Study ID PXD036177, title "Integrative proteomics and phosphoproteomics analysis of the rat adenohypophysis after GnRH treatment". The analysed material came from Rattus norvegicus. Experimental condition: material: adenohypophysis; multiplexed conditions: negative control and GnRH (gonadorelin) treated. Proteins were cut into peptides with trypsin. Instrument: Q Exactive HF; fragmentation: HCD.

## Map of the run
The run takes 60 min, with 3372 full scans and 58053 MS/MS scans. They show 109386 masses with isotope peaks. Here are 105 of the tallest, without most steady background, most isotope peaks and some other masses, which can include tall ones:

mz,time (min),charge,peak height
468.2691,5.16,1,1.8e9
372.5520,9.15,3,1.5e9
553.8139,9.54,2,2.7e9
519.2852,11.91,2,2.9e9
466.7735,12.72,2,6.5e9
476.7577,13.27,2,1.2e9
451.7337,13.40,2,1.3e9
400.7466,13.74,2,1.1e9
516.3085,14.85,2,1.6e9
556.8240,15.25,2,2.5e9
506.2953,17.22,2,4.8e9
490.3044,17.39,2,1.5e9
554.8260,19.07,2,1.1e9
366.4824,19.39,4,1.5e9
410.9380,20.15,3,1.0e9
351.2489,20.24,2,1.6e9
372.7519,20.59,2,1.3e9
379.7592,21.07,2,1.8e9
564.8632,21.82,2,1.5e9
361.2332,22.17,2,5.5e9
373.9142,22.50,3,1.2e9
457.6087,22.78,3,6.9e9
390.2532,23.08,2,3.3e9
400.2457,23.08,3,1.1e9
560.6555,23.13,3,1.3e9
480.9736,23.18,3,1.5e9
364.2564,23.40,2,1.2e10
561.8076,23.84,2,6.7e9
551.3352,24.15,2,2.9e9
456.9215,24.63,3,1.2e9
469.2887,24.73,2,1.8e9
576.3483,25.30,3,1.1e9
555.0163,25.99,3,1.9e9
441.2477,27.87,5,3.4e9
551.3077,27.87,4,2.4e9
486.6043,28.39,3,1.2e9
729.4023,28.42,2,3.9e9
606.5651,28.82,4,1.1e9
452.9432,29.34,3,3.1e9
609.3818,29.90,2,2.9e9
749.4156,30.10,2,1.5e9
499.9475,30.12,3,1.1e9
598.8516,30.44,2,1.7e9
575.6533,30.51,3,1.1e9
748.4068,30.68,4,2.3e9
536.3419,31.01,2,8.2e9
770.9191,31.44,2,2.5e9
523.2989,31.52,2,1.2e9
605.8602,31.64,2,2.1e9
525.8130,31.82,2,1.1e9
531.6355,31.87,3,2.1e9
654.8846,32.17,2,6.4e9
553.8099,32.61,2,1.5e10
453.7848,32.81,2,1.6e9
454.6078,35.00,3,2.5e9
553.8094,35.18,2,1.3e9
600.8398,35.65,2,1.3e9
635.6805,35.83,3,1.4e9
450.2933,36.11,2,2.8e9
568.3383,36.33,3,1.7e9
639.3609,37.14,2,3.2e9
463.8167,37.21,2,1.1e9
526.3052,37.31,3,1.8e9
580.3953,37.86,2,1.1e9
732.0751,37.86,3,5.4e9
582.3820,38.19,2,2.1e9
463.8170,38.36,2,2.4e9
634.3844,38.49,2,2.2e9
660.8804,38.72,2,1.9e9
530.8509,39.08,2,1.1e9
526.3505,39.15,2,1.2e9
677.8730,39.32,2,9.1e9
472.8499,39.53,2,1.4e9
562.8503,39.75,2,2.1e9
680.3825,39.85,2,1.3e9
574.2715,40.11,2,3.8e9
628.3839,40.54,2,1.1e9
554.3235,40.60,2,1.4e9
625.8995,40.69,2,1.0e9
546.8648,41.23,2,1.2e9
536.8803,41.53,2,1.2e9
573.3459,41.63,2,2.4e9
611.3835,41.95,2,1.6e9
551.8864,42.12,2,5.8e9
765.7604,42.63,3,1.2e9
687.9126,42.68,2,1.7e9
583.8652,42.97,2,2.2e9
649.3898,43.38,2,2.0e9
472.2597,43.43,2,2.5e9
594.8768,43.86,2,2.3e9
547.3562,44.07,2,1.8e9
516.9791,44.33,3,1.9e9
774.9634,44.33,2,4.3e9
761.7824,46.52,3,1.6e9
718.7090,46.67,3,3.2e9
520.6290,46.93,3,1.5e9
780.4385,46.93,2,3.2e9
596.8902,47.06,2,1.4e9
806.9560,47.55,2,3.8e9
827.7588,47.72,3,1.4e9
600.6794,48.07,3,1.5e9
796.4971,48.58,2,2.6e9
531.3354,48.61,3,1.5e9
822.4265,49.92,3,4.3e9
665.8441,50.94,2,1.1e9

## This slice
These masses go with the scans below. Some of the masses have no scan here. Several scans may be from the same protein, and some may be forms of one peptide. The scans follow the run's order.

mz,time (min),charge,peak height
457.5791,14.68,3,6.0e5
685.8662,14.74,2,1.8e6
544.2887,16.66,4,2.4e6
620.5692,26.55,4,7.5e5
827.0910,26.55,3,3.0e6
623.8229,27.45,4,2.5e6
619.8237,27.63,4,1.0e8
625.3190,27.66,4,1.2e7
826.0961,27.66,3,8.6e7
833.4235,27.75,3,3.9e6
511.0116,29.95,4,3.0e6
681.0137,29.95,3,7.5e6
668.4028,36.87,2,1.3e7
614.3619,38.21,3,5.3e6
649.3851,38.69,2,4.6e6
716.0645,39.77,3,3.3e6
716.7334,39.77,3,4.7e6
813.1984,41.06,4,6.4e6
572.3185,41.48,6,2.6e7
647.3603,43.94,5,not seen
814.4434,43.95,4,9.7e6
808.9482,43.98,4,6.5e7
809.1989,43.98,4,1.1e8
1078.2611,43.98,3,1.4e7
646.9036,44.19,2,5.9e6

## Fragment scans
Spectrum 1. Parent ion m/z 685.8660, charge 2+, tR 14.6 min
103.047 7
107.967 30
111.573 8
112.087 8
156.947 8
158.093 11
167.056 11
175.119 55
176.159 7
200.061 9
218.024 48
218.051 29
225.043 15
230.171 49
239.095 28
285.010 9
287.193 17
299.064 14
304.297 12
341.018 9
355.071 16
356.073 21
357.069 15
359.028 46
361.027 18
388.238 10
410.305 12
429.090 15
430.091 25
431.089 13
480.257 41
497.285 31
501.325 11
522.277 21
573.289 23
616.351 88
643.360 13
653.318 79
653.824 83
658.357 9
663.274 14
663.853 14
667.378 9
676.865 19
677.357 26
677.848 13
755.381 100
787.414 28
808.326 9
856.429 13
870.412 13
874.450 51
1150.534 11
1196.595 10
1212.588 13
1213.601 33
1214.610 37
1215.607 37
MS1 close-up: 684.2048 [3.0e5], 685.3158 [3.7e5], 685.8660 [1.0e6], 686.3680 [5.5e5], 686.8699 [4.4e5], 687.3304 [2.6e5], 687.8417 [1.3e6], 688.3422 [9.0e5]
Interpretation: (tmt)-GTLDGNSPPQR, 99%
Labelled peaks:
m/z 755.38: y7
m/z 616.35: b4
m/z 175.12: y1
m/z 874.45: b7
m/z 230.17: intact tag
m/z 480.26: y4-NH3
m/z 497.29: y4
m/z 787.41: b6
m/z 677.36: p-NH3^2+
m/z 676.87: p-H2O^2+
m/z 287.19: b1
m/z 856.43: b7-H2O
m/z 870.41: y8
m/z 501.33: b3
m/z 158.09: y1-NH3
m/z 388.24: b2
m/z 112.09: immonium R-NH3

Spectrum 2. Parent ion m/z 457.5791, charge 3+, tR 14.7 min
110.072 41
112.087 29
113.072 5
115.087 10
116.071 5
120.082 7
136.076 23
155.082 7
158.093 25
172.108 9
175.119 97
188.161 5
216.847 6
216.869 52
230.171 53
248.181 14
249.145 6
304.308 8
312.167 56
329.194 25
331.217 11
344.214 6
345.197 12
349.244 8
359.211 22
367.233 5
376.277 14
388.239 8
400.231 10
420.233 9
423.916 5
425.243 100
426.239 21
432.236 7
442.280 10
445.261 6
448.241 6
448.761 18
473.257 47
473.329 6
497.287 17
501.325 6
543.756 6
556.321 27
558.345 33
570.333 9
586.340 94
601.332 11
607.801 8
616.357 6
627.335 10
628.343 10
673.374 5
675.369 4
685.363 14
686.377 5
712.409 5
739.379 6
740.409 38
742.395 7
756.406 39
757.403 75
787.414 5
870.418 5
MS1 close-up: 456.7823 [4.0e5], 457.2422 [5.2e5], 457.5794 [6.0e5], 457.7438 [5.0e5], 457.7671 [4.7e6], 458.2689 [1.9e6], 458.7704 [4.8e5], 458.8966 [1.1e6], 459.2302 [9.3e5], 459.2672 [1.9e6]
Same neutral mass as scan 1, at another charge and at about the same time. Recurring here: that scan's b2, b3, b4, b6, y1, y4 and y8.
Interpretation: (tmt)-GTLDGNSPPQR, 99%
Labelled peaks:
m/z 175.12: y1
m/z 230.17: intact tag
m/z 112.09: immonium R-NH3
m/z 158.09: y1-NH3
m/z 497.29: y4
m/z 400.23: y3
m/z 388.24: b2
m/z 473.33: a3
m/z 501.33: b3
m/z 616.36: b4
m/z 249.15: y4^2+
m/z 673.37: b5
m/z 870.42: y8
m/z 787.41: b6

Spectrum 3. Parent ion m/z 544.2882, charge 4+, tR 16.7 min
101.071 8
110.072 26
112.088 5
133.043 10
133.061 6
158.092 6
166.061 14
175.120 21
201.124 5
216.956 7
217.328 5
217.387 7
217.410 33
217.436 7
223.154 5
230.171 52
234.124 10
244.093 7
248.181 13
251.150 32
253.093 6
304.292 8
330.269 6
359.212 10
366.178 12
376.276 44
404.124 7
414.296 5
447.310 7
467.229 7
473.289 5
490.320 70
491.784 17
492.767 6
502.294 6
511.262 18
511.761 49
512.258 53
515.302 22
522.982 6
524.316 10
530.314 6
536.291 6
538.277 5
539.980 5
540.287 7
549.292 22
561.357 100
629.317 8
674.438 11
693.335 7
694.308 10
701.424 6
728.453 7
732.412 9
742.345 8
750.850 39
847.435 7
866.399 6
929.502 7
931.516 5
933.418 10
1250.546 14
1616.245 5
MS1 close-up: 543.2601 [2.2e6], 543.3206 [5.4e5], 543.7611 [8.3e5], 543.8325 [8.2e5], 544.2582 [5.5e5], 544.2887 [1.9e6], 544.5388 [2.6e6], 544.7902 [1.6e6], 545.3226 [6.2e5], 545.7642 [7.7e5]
Interpretation: IHDTTGK(tmt)DC(cam)QDIANK(tmt), 99%
Labelled peaks:
m/z 561.36: y3
m/z 490.32: y2
m/z 230.17: intact tag
m/z 376.28: y1
m/z 750.85: b11^2+
m/z 251.15: b2
m/z 110.07: immonium H
m/z 549.29: b8^2+
m/z 491.78: b7^2+
m/z 366.18: b3
m/z 674.44: y4
m/z 133.04: immonium C(cam)
m/z 629.32: b9^2+
m/z 101.07: immonium Q
m/z 742.35: b11-NH3^2+
m/z 244.09: QD internal
m/z 693.34: b10^2+
m/z 404.12: DC(cam)Q internal
m/z 467.23: b4
m/z 540.29: b8-H2O^2+
m/z 530.31: GK(tmt)D internal
m/z 253.09: HD internal
m/z 536.29: y10^3+
m/z 473.29: y2-NH3
m/z 223.15: a2

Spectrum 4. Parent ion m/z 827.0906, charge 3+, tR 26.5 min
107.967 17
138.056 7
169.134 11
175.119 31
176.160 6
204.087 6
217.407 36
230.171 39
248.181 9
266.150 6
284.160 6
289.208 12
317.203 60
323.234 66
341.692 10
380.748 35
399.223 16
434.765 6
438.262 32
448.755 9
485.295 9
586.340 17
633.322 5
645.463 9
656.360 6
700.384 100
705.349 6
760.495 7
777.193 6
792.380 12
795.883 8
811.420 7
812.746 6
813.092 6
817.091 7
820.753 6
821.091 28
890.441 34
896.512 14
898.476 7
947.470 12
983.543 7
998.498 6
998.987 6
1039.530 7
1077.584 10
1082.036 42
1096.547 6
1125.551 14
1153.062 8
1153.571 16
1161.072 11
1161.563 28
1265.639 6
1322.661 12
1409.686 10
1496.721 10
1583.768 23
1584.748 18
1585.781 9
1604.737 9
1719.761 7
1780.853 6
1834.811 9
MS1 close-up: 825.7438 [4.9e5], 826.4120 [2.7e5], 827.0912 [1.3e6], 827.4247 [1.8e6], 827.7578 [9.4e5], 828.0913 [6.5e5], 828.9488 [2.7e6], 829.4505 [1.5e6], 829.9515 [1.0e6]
Interpretation: (tmt)-SPATNPVSSSGGMSDDDK(tmt)IR, 99%
Labelled peaks:
m/z 700.38: b5
m/z 323.23: y3^2+
m/z 317.20: b1
m/z 1082.04: y19^2+
m/z 230.17: intact tag
m/z 380.75: y4^2+
m/z 890.44: y15^2+
m/z 438.26: y5^2+
m/z 175.12: y1
m/z 821.09: p-H2O^3+
m/z 1583.77: y13
m/z 586.34: b4
m/z 1153.57: b19^2+ isotope
m/z 896.51: b7
m/z 289.21: a1
m/z 947.47: y16^2+
m/z 792.38: y13^2+
m/z 1322.66: y10
m/z 1077.58: y7
m/z 1409.69: y11
m/z 1496.72: y12
m/z 485.30: b3
m/z 1834.81: b17
m/z 1604.74: b15
m/z 645.46: y3
m/z 1153.06: b19^2+
m/z 983.54: b8
m/z 760.50: y4
m/z 1719.76: b16
m/z 705.35: y11^2+
m/z 284.16: PVS internal
m/z 266.15: PVS-H2O internal
m/z 1096.55: b18^2+
m/z 1265.64: y9
m/z 633.32: y9^2+

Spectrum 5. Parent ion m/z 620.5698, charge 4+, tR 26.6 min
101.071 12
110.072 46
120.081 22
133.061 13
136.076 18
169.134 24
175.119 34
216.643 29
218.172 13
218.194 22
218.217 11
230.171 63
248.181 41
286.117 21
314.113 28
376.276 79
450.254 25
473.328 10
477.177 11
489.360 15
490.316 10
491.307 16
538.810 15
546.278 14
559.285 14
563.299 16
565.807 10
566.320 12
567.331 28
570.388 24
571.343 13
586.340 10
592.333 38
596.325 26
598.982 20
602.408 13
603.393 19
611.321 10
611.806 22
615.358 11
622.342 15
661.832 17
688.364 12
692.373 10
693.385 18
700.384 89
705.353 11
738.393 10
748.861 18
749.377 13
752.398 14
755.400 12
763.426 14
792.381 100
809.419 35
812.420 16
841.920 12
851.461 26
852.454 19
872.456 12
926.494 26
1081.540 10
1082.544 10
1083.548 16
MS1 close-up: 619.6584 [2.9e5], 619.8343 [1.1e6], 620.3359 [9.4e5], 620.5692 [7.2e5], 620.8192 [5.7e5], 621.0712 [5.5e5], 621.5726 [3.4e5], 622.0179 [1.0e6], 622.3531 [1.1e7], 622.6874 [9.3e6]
The same neutral mass as scan 4, in a different charge state and at about the same time. The peaks in common include that scan's b4, b5, y1, y11^2+ and y13^2+.
Interpretation: (tmt)-SPATNPVSSSGGMSDDDK(tmt)IR, 90%
Labelled peaks:
m/z 792.38: y13^2+
m/z 700.38: b5
m/z 230.17: intact tag
m/z 175.12: y1
m/z 748.86: y12^2+
m/z 661.83: y10^2+
m/z 841.92: y14^2+
m/z 705.35: y11^2+
m/z 586.34: b4

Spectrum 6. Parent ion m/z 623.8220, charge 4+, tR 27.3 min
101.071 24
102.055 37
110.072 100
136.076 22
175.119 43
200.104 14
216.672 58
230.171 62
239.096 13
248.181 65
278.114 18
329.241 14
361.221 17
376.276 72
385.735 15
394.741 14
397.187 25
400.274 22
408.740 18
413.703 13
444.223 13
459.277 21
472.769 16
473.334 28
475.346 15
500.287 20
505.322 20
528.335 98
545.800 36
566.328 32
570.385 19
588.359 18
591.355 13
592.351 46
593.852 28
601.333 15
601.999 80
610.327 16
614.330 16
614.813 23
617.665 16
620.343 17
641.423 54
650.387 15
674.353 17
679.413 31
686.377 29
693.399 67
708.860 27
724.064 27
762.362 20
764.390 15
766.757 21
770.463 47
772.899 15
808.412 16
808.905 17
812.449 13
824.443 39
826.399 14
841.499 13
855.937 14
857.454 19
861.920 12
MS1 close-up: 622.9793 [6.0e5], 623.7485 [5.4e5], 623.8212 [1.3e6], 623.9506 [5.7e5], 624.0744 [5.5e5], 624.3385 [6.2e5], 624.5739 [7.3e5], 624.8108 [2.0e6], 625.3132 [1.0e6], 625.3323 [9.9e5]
Interpretation: no peptide assigned

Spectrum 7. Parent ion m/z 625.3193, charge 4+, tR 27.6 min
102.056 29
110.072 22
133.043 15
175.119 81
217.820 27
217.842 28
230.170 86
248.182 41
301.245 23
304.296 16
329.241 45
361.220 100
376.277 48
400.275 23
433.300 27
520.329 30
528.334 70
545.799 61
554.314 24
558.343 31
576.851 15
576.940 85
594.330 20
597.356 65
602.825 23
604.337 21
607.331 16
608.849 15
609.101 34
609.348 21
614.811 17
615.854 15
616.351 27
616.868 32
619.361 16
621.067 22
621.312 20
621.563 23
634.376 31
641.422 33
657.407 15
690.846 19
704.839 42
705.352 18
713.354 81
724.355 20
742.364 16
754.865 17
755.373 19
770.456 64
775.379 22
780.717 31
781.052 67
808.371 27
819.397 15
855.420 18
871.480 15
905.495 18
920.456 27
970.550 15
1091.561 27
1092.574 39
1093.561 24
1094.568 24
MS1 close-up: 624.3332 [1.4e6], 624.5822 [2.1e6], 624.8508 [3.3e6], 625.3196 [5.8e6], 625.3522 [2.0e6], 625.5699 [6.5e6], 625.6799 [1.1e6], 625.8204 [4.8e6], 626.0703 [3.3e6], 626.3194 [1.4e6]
Interpretation: (tmt)-VAQLEAQC(cam)QEPC(cam)K(tmt)DSVR with a sodium ion in place of a proton (+21.982 Da); the site is not settled, 90%
Labelled peaks:
m/z 361.22: y3
m/z 230.17: intact tag
m/z 576.94: y12^3+
m/z 175.12: y1
m/z 528.33: b3
m/z 770.46: b5
m/z 545.80: y7^2+
m/z 329.24: b1
m/z 641.42: b4
m/z 102.06: immonium E
m/z 301.25: a1
m/z 400.28: b2
m/z 621.07: p-NH3^4+
m/z 621.31: y8^2+
m/z 133.04: immonium C(cam)

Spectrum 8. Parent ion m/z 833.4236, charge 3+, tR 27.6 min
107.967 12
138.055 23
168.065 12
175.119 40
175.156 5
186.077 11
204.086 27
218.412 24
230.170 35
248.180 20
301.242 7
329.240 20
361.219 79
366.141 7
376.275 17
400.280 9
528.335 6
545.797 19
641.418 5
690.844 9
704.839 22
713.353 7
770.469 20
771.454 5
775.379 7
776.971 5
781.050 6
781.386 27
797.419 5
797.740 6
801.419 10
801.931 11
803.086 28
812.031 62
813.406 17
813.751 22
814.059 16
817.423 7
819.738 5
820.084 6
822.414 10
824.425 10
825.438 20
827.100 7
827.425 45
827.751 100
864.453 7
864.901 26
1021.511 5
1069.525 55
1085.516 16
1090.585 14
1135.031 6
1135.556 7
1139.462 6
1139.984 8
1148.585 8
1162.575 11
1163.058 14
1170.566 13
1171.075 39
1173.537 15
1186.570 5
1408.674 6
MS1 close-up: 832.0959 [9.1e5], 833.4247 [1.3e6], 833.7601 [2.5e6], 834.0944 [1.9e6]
The same neutral mass as scan 7, in a different charge state and at about the same time. Shared peaks include that scan's b1, b2, b3, b4, b5, y1, y3 and y7^2+.
Interpretation: (tmt)-VAQLEAQC(cam)QEPC(cam)K(tmt)DSVR + a sodium ion in place of a proton (+21.982 Da) (site open), 90%
Labelled peaks:
m/z 827.75: p-NH3^3+
m/z 361.22: y3
m/z 1069.53: b14^2+
m/z 827.43: p-H2O^3+
m/z 175.12: y1
m/z 230.17: intact tag
m/z 864.90: y12^2+
m/z 770.47: b5
m/z 329.24: b1
m/z 545.80: y7^2+
m/z 1085.52: y16^2+
m/z 1090.59: y7
m/z 1162.58: b16^2+
m/z 400.28: b2
m/z 301.24: a1
m/z 528.34: b3
m/z 1408.67: b10
m/z 641.42: b4

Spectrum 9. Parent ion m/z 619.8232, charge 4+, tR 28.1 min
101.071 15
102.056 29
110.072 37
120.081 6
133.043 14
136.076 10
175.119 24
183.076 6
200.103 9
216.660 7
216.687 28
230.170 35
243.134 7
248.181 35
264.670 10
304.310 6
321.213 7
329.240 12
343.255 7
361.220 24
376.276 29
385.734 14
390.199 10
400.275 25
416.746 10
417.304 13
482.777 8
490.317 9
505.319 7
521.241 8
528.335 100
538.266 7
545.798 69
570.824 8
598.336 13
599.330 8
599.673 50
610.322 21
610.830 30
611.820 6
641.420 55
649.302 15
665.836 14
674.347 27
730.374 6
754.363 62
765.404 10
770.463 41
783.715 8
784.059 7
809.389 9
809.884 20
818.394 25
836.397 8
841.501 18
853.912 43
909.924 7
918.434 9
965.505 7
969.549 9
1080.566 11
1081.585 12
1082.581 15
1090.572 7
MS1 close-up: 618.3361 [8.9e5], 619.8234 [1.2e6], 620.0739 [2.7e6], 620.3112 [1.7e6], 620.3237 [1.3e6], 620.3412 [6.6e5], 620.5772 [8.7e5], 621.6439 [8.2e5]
Relative to scan 7, the neutral mass is about 21.98 Da lighter. Recurring here: that scan's b1, b2, b3, b4, b5, y1, y3 and y7^2+. Moved by the same mass, divided by the ion's charge: scan 7's y8^2+ to 610.32.
Interpretation: (tmt)-VAQLEAQC(cam)QEPC(cam)K(tmt)DSVR, 99%
Labelled peaks:
m/z 528.34: b3
m/z 545.80: y7^2+
m/z 754.36: y10^2+
m/z 641.42: b4
m/z 853.91: y12^2+
m/z 770.46: b5
m/z 230.17: intact tag
m/z 102.06: immonium E
m/z 674.35: y9^2+
m/z 818.39: y11^2+
m/z 400.28: b2
m/z 361.22: y3
m/z 175.12: y1
m/z 610.32: y8^2+
m/z 809.88: y11-NH3^2+
m/z 841.50: b6
m/z 101.07: immonium Q
m/z 665.84: y9-NH3^2+
m/z 133.04: immonium C(cam)
m/z 329.24: b1
m/z 918.43: y13^2+
m/z 809.39: y11-H2O^2+
m/z 200.10: AQ internal
m/z 243.13: LE internal
m/z 909.92: y13-NH3^2+
m/z 730.37: PC(cam)K(tmt)D internal

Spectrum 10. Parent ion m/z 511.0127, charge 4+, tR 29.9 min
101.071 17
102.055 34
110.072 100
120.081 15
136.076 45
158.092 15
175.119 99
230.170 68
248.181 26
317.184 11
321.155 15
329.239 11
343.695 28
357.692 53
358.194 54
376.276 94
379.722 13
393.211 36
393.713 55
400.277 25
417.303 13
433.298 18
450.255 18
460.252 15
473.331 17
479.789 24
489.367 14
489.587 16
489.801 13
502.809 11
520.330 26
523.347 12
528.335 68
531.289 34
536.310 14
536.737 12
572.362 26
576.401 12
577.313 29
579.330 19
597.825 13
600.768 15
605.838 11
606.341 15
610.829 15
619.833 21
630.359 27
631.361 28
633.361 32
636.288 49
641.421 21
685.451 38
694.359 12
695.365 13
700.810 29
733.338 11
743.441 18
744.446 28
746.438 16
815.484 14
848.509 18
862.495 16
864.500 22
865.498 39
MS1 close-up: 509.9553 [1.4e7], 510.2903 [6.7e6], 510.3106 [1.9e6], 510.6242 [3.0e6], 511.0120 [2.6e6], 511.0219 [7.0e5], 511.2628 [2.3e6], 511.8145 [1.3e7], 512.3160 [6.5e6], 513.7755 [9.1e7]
Against scan 7, the neutral mass is about 457.23 Da lighter. Recurring here: scan 7's b1, b2, b3 and b4. Moved by the same mass, divided by the ion's charge: scan 7's y7^2+ to 317.18 (y3^2+ here).
Interpretation: (tmt)-VAQLEAQC(cam)QEPC(cam)K(tmt) plus a sodium ion in place of a proton (+21.982 Da), site not determined, 90%
Labelled peaks:
m/z 376.28: y1
m/z 528.34: b3
m/z 230.17: intact tag
m/z 636.29: y8^2+
m/z 102.06: immonium E
m/z 633.36: y3
m/z 700.81: y9^2+
m/z 400.28: b2
m/z 641.42: b4
m/z 101.07: immonium Q
m/z 600.77: y7^2+
m/z 536.31: y2
m/z 536.74: y6^2+
m/z 329.24: b1
m/z 317.18: y3^2+

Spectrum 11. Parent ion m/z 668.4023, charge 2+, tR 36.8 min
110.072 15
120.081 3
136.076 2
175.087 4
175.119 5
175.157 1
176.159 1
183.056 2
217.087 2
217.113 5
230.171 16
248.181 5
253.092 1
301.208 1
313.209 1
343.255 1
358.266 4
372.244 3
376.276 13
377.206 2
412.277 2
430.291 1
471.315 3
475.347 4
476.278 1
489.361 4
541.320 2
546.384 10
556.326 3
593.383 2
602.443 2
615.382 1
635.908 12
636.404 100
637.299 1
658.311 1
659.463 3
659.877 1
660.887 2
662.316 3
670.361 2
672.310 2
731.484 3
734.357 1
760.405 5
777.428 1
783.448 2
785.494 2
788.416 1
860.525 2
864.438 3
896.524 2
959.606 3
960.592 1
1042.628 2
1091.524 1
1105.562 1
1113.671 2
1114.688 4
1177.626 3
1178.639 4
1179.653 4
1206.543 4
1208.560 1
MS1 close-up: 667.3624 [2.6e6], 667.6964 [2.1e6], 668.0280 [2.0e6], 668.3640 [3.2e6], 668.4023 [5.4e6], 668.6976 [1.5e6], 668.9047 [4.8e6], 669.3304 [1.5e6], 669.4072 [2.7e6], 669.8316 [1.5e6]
Interpretation: (tmt)-M(ox)VEEILK(tmt), 90%
Labelled peaks:
m/z 636.40: p-CH4SO^2+
m/z 230.17: intact tag
m/z 376.28: y1
m/z 358.27: y1-H2O
m/z 489.36: y2
m/z 959.61: y6
m/z 731.48: y4
m/z 670.36: b4-CH4SO
m/z 860.53: y5
m/z 377.21: b1
m/z 783.45: b5-CH4SO
m/z 896.52: b6-CH4SO
m/z 412.28: b2-CH4SO
m/z 602.44: y3
m/z 541.32: b3-CH4SO
m/z 734.36: b4
m/z 476.28: b2

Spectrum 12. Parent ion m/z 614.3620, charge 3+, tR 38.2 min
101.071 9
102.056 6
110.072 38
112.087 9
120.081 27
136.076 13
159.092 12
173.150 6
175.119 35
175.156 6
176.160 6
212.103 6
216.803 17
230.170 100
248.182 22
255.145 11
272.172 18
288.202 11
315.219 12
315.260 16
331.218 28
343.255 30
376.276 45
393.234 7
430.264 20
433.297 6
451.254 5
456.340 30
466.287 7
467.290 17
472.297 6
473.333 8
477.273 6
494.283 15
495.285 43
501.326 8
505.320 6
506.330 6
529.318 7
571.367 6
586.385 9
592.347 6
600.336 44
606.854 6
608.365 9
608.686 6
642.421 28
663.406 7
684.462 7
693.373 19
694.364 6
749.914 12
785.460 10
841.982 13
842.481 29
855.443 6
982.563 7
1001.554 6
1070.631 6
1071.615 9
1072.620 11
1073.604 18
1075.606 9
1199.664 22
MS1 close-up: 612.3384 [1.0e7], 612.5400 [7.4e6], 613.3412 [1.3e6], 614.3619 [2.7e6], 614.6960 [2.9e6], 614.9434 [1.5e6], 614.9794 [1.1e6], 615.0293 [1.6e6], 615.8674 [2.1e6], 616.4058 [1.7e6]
Interpretation: (tmt)-IIWPGGETEK(tmt)PR, 99%
Labelled peaks:
m/z 230.17: intact tag
m/z 600.34: y9^2+
m/z 175.12: y1
m/z 343.26: b1
m/z 456.34: b2
m/z 642.42: b3
m/z 1199.66: y9
m/z 430.26: y5^2+
m/z 693.37: y10^2+
m/z 272.17: y2
m/z 315.26: a1
m/z 749.91: y11^2+
m/z 159.09: immonium W
m/z 315.22: y3^2+
m/z 255.15: y2-NH3
m/z 785.46: b10^2+
m/z 608.37: p-H2O^3+
m/z 112.09: immonium R-NH3
m/z 982.56: b7
m/z 212.10: PGG internal
m/z 102.06: immonium E
m/z 608.69: p-NH3^3+

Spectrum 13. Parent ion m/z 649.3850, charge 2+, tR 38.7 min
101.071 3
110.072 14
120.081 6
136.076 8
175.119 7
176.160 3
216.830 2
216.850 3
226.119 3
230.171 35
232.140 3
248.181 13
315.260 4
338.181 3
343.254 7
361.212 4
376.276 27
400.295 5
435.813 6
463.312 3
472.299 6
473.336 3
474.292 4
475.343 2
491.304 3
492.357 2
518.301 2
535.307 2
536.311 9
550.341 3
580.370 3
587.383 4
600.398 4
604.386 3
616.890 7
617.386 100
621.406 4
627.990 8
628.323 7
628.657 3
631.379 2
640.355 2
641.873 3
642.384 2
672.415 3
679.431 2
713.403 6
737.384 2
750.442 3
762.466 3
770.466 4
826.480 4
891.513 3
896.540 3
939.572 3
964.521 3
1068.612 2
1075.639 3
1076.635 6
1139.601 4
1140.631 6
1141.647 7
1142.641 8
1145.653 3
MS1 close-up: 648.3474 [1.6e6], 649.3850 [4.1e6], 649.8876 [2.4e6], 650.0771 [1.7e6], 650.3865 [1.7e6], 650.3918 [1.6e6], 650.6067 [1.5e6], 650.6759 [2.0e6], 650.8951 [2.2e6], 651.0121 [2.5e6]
Interpretation: (tmt)-LEM(ox)VGFK(tmt), 90%
Labelled peaks:
m/z 617.39: p-CH4SO^2+
m/z 230.17: intact tag
m/z 376.28: y1
m/z 343.25: b1
m/z 120.08: immonium F
m/z 472.30: b2
m/z 826.48: y5
m/z 315.26: a1
m/z 580.37: y3
m/z 891.51: y6-CH4SO
m/z 679.43: y4

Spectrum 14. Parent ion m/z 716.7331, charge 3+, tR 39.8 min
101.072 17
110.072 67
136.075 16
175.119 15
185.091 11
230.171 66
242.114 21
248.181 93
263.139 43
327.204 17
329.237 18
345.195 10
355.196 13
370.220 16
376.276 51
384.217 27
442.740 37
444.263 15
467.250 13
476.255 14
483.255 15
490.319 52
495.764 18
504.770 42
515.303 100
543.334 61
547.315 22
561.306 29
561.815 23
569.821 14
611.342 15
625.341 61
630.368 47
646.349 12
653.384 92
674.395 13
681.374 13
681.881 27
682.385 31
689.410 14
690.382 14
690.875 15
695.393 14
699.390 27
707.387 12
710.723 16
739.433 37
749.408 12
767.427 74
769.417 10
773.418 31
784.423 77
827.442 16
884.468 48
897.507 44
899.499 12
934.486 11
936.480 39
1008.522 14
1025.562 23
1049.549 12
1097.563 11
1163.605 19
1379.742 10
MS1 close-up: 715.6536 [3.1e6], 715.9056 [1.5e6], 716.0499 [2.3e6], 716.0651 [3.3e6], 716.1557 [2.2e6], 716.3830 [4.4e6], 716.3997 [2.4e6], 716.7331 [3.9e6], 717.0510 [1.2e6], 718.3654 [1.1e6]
Interpretation: (tmt)-VVDSHPSGLQLMYNK(tmt) selected as M+2, 99%
Labelled peaks:
m/z 653.38: y3
m/z 784.42: y4
m/z 767.43: b5
m/z 110.07: immonium H
m/z 230.17: intact tag
m/z 543.33: b3
m/z 625.34: b10^2+
m/z 490.32: y2
m/z 376.28: y1
m/z 630.37: b4
m/z 897.51: y5
m/z 504.77: b8^2+
m/z 739.43: a5
m/z 682.39: b11^2+ isotope
m/z 561.31: b9^2+
m/z 384.22: b5^2+
m/z 681.88: b11^2+
m/z 1025.56: y6
m/z 242.11: PSG internal
m/z 495.76: b8-H2O^2+
m/z 329.24: b1
m/z 101.07: immonium Q
m/z 136.08: immonium Y
m/z 483.26: PSGLQ internal
m/z 569.82: y7^2+
m/z 1008.52: b8
m/z 690.38: y10^2+
m/z 476.26: b7^2+
m/z 355.20: PSGL internal
m/z 467.25: b7-H2O^2+
m/z 681.37: y10-H2O^2+
m/z 749.41: b5-H2O
m/z 185.09: PS internal
m/z 1379.74: y10

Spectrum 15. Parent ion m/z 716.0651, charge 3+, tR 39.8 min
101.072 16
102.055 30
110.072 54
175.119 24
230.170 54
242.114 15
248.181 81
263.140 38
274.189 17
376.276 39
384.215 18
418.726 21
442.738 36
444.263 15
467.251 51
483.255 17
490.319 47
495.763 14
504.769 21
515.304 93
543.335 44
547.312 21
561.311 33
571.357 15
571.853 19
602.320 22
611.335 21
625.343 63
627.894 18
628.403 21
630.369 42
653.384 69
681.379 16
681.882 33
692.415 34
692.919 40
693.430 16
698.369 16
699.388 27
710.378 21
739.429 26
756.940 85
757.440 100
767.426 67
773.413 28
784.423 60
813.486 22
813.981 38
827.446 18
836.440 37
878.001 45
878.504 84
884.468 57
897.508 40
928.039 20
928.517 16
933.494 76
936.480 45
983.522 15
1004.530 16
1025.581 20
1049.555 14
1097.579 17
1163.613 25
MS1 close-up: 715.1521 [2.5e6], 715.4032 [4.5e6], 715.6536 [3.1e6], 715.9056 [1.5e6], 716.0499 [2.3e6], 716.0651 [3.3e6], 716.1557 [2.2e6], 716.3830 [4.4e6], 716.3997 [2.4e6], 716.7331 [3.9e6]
Interpretation: (tmt)-VVDSHPSGLQLMYNK(tmt), 99%
Labelled peaks:
m/z 933.49: b7-H2O
m/z 653.38: y3
m/z 767.43: b5
m/z 625.34: b10^2+
m/z 784.42: y4
m/z 230.17: intact tag
m/z 110.07: immonium H
m/z 467.25: b7-H2O^2+
m/z 490.32: y2
m/z 543.34: b3
m/z 630.37: b4
m/z 897.51: y5
m/z 376.28: y1
m/z 681.88: b11^2+
m/z 561.31: b9^2+
m/z 739.43: a5
m/z 504.77: b8^2+
m/z 384.22: b5^2+
m/z 483.26: PSGLQ internal
m/z 681.38: y10-H2O^2+
m/z 101.07: immonium Q
m/z 242.11: PSG internal
m/z 495.76: b8-H2O^2+

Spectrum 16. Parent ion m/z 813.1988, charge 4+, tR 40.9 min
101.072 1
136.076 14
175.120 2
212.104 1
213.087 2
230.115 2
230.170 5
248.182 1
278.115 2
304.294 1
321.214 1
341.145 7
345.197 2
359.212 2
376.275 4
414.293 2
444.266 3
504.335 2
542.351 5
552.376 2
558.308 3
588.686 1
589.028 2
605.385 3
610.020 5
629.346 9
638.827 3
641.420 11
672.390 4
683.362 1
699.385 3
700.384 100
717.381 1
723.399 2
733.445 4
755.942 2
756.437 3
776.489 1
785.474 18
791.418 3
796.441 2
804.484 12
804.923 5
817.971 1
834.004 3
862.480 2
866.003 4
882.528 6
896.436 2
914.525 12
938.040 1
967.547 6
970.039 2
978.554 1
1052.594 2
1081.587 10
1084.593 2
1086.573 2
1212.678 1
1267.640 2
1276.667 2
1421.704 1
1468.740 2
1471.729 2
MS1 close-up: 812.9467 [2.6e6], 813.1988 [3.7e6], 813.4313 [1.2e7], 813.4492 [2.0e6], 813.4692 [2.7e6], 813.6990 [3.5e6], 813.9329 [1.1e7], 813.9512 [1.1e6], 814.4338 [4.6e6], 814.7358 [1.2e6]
Interpretation: (tmt)-AIQVYYNPDQPPK(tmt)P(ox)GMIEGATQK(tmt) selected as M+1, 75%; else (tmt)-AIQVYYNPDQPPK(tmt)PGM(ox)IEGATQK(tmt) selected as M+1, 25%
Labelled peaks, taking the likeliest candidate:
m/z 136.08: immonium Y
m/z 804.48: b5
m/z 914.53: y13^2+
m/z 641.42: b4
m/z 1081.59: b7
m/z 341.15: PDQ internal
m/z 967.55: b6
m/z 230.17: intact tag
m/z 610.02: y13^3+
m/z 542.35: b3
m/z 376.28: y1
m/z 866.00: y12^2+
m/z 733.45: y5
m/z 605.39: y3
m/z 230.12: GAT internal
m/z 1084.59: y16^2+
m/z 504.34: y2
m/z 723.40: y16^3+
m/z 552.38: PPK(tmt) internal
m/z 970.04: y14-NH3^2+
m/z 1276.67: y10
m/z 414.29: b2
m/z 862.48: y6
m/z 978.55: y14^2+
m/z 776.49: a5
m/z 212.10: GAT-H2O internal
m/z 101.07: immonium Q

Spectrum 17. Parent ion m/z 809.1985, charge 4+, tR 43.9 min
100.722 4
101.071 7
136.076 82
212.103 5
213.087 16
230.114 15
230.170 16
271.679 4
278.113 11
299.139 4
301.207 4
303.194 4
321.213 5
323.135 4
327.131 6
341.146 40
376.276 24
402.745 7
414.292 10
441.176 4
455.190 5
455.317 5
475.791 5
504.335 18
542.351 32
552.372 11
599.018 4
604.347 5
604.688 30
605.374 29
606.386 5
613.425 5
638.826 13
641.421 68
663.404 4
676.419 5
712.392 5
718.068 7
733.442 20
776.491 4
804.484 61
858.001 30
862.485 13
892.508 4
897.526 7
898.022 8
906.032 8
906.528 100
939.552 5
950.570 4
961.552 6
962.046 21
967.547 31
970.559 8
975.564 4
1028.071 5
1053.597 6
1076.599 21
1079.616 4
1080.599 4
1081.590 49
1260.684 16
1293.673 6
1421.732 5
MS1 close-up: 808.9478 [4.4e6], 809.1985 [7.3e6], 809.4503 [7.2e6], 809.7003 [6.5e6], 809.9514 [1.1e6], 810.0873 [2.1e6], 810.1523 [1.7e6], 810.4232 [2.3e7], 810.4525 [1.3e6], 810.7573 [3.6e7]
Interpretation: (tmt)-AIQVYYNPDQPPK(tmt)PGMIEGATQK(tmt) selected as M+1, 99%
Labelled peaks:
m/z 906.53: y13^2+
m/z 136.08: immonium Y
m/z 641.42: b4
m/z 804.48: b5
m/z 1081.59: b7
m/z 341.15: PDQ internal
m/z 542.35: b3
m/z 967.55: b6
m/z 858.00: y12^2+
m/z 604.69: y13^3+
m/z 376.28: y1
m/z 1076.60: y16^2+
m/z 962.05: y14-NH3^2+
m/z 733.44: y5
m/z 504.34: y2
m/z 1260.68: y10
m/z 230.17: intact tag
m/z 213.09: PD internal
m/z 230.11: TQ internal
m/z 862.49: y6
m/z 552.37: PPK(tmt) internal
m/z 278.11: YN internal
m/z 414.29: b2
m/z 970.56: y14^2+
m/z 898.02: y13-NH3^2+
m/z 101.07: immonium Q
m/z 897.53: y13-H2O^2+
m/z 718.07: y16^3+
m/z 961.55: y14-H2O^2+
m/z 327.13: NPD internal
m/z 1053.60: a7
m/z 1293.67: b9
m/z 212.10: NP internal
m/z 676.42: y4
m/z 455.19: NPDQ internal
m/z 1421.73: b10
m/z 1028.07: y15^2+
m/z 613.43: a4
m/z 455.32: PK(tmt) internal
m/z 939.55: a6
m/z 975.56: y7
m/z 301.21: b1
m/z 441.18: YYN internal
m/z 892.51: PDQPPK(tmt) internal
m/z 776.49: a5
m/z 303.19: y3^2+

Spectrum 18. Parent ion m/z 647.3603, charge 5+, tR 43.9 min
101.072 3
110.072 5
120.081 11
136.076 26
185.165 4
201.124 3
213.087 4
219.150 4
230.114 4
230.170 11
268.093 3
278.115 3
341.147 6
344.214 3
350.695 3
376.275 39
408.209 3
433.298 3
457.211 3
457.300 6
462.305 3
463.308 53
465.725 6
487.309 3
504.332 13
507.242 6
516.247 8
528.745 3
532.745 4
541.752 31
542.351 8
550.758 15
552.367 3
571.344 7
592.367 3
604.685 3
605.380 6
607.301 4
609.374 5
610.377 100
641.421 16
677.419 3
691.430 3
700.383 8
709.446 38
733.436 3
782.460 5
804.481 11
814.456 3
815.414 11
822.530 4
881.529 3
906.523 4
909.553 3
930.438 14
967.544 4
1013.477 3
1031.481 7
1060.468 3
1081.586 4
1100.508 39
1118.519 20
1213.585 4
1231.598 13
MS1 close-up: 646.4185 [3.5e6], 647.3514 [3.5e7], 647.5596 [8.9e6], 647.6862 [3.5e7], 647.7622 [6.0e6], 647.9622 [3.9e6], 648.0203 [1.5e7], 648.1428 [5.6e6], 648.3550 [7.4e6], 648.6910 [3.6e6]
Interpretation: (tmt)-AIQVYYNPDQPPK(tmt)PGMIEGATQK(tmt), 90%
Labelled peaks:
m/z 376.28: y1
m/z 136.08: immonium Y
m/z 641.42: b4
m/z 504.33: y2
m/z 230.17: intact tag
m/z 804.48: b5
m/z 542.35: b3
m/z 605.38: y3
m/z 341.15: PDQ internal
m/z 967.54: b6
m/z 1081.59: b7
m/z 906.52: y13^2+
m/z 230.11: GAT internal
m/z 552.37: PPK(tmt) internal
m/z 733.44: y5
m/z 487.31: y2-NH3
m/z 101.07: immonium Q
m/z 604.69: y13^3+
Probable co-eluting peptide: (tmt)-NLNEDDTSLVFSK(tmt) (3+), giving b2 457.30, y2 463.31, y3 610.38, b4 700.38, y4 709.45, y5 822.53, y6 909.55, b6 930.44, b7 1031.48, b8 1118.52, b9 1231.60

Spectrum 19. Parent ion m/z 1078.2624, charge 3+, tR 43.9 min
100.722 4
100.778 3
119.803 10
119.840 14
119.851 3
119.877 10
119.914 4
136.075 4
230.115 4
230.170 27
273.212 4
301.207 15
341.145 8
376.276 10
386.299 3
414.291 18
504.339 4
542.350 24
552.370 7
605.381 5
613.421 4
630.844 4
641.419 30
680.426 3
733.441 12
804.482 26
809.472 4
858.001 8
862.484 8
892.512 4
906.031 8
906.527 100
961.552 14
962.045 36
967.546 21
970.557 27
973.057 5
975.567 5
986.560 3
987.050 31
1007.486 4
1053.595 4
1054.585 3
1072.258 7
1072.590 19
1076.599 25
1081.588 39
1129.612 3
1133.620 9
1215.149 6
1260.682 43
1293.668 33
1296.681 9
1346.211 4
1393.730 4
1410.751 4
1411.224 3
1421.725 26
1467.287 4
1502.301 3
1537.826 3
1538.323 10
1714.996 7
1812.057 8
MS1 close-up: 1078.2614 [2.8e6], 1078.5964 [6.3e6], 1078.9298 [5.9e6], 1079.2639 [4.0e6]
The same neutral mass as scan 18, in a different charge state and at about the same time. Recurring here: that scan's b5, b6, b7, y1, y2, y3, y5 and y13^2+.
Interpretation: (tmt)-AIQVYYNPDQPPK(tmt)PGMIEGATQK(tmt), 99%
Labelled peaks:
m/z 906.53: y13^2+
m/z 1260.68: y10
m/z 1081.59: b7
m/z 962.05: y14-NH3^2+
m/z 1293.67: b9
m/z 987.05: b13^2+
m/z 641.42: b4
m/z 970.56: y14^2+
m/z 230.17: intact tag
m/z 1421.73: b10
m/z 804.48: b5
m/z 1076.60: y16^2+
m/z 542.35: b3
m/z 967.55: b6
m/z 1072.59: p-NH3^3+
m/z 414.29: b2
m/z 301.21: b1
m/z 961.55: y14-H2O^2+
m/z 733.44: y5
m/z 376.28: y1
m/z 1296.68: y19^2+
m/z 1133.62: y17^2+
m/z 858.00: y12^2+
m/z 1812.06: y13
m/z 341.15: PDQ internal
m/z 862.48: y6
m/z 1072.26: p-H2O^3+
m/z 552.37: PPK(tmt) internal
m/z 1715.00: y12
m/z 1215.15: y18^2+
m/z 605.38: y3
m/z 975.57: y7
m/z 504.34: y2
m/z 630.84: y10^2+
m/z 273.21: a1
m/z 1393.73: a10
m/z 230.12: TQ internal
m/z 136.08: immonium Y
m/z 809.47: y11^2+
m/z 613.42: a4
m/z 892.51: PDQPPK(tmt) internal
m/z 1053.60: a7
m/z 1346.21: y20^2+
m/z 386.30: a2
m/z 1129.61: b16^2+
m/z 680.43: QPPK(tmt) internal

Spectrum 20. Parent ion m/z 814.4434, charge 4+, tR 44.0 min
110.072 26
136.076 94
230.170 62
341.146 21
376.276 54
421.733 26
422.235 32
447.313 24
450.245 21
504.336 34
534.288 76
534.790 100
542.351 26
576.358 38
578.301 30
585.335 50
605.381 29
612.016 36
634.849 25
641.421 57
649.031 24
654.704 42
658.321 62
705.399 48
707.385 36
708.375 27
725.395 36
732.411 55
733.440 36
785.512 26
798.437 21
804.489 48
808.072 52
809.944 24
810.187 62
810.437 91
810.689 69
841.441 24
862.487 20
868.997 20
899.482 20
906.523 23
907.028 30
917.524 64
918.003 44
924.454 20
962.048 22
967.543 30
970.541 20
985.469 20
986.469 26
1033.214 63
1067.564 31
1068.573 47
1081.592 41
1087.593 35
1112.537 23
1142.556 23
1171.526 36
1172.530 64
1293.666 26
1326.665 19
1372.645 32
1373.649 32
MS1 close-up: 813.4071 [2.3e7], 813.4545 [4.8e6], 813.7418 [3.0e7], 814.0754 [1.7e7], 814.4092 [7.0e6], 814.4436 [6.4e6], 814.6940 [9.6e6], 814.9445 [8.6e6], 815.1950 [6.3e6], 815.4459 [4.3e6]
Interpretation: unassigned

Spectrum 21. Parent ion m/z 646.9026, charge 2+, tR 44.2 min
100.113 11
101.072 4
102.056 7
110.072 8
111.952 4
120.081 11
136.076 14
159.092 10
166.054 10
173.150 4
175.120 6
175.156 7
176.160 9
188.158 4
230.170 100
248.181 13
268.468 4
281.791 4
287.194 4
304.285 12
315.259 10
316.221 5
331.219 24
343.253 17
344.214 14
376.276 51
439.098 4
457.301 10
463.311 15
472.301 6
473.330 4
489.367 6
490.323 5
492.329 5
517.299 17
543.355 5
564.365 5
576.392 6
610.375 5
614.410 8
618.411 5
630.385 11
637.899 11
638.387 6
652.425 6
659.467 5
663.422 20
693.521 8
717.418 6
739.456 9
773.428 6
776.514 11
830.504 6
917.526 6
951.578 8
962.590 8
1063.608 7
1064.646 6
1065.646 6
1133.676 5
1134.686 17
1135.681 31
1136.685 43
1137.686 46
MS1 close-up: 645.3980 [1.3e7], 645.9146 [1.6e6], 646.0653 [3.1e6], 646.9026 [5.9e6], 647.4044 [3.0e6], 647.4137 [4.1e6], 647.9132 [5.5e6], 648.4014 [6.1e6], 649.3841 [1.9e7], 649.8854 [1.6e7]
Interpretation: (tmt)-TWISLSK(tmt), 99%
Labelled peaks:
m/z 230.17: intact tag
m/z 376.28: y1
m/z 331.22: b1
m/z 663.42: y4
m/z 517.30: b2
m/z 463.31: y2
m/z 630.39: b3
m/z 776.51: y5
m/z 637.90: p-H2O^2+
m/z 159.09: immonium W
m/z 962.59: y6
m/z 638.39: p-NH3^2+
m/z 830.50: b5
m/z 576.39: y3
m/z 717.42: b4
m/z 917.53: b6

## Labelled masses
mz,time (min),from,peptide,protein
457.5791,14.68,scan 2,(tmt)-GTLDGNSPPQR,Heph
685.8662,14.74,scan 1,(tmt)-GTLDGNSPPQR,Heph
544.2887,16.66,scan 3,IHDTTGK(tmt)DC(cam)QDIANK(tmt),Fgg
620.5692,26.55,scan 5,(tmt)-SPATNPVSSSGGMSDDDK(tmt)IR,Cog2
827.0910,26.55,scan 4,(tmt)-SPATNPVSSSGGMSDDDK(tmt)IR,Cog2
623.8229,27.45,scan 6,unlabelled,-
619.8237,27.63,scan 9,(tmt)-VAQLEAQC(cam)QEPC(cam)K(tmt)DSVR,Fgg
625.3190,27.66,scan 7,"(tmt)-VAQLEAQC(cam)QEPC(cam)K(tmt)DSVR and a sodium ion in place of a proton (+21.982 Da), position not fixed by the fragments",Fgg
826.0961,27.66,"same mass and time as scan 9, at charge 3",(tmt)-VAQLEAQC(cam)QEPC(cam)K(tmt)DSVR,Fgg
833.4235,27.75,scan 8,"(tmt)-VAQLEAQC(cam)QEPC(cam)K(tmt)DSVR, carrying a sodium ion in place of a proton (+21.982 Da) at an undetermined site",Fgg
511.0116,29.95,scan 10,(tmt)-VAQLEAQC(cam)QEPC(cam)K(tmt) with a sodium ion in place of a proton (+21.982 Da); the site is not settled,Fgg
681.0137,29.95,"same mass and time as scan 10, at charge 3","(tmt)-VAQLEAQC(cam)QEPC(cam)K(tmt) and a sodium ion in place of a proton (+21.982 Da), position not fixed by the fragments",Fgg
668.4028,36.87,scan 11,(tmt)-M(ox)VEEILK(tmt),Fgg
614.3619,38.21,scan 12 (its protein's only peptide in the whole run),(tmt)-IIWPGGETEK(tmt)PR,Grin1 (rests on one peptide)
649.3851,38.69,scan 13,(tmt)-LEM(ox)VGFK(tmt),Cog2
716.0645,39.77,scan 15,(tmt)-VVDSHPSGLQLMYNK(tmt),Cog2
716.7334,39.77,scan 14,(tmt)-VVDSHPSGLQLMYNK(tmt) selected as M+2,Cog2
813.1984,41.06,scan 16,(tmt)-AIQVYYNPDQPPK(tmt)P(ox)GMIEGATQK(tmt) selected as M+1 (site uncertain),Fgg
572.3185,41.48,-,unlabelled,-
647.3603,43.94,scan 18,(tmt)-AIQVYYNPDQPPK(tmt)PGMIEGATQK(tmt),Fgg
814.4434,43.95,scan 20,unlabelled,-
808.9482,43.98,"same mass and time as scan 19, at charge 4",(tmt)-AIQVYYNPDQPPK(tmt)PGMIEGATQK(tmt),Fgg
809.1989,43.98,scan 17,(tmt)-AIQVYYNPDQPPK(tmt)PGMIEGATQK(tmt) selected as M+1,Fgg
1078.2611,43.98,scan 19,(tmt)-AIQVYYNPDQPPK(tmt)PGMIEGATQK(tmt),Fgg
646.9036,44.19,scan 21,(tmt)-TWISLSK(tmt),Cog2

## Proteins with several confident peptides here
- Scans 3, 7, 8, 9, 10, 11, 16, 17, 18 and 19: 5 peptides of Fibrinogen gamma chain (Fgg, P02680). These scans cover residues 89-111, 115-121 and 154-185 of its 445 residues.
- Scans 4, 5, 13, 14, 15 and 21: 4 peptides of Conserved oligomeric Golgi complex subunit 2 (Cog2, A6KJ08). These scans cover residues 264-278, 422-428, 530-536 and 665-684 of its 730 residues.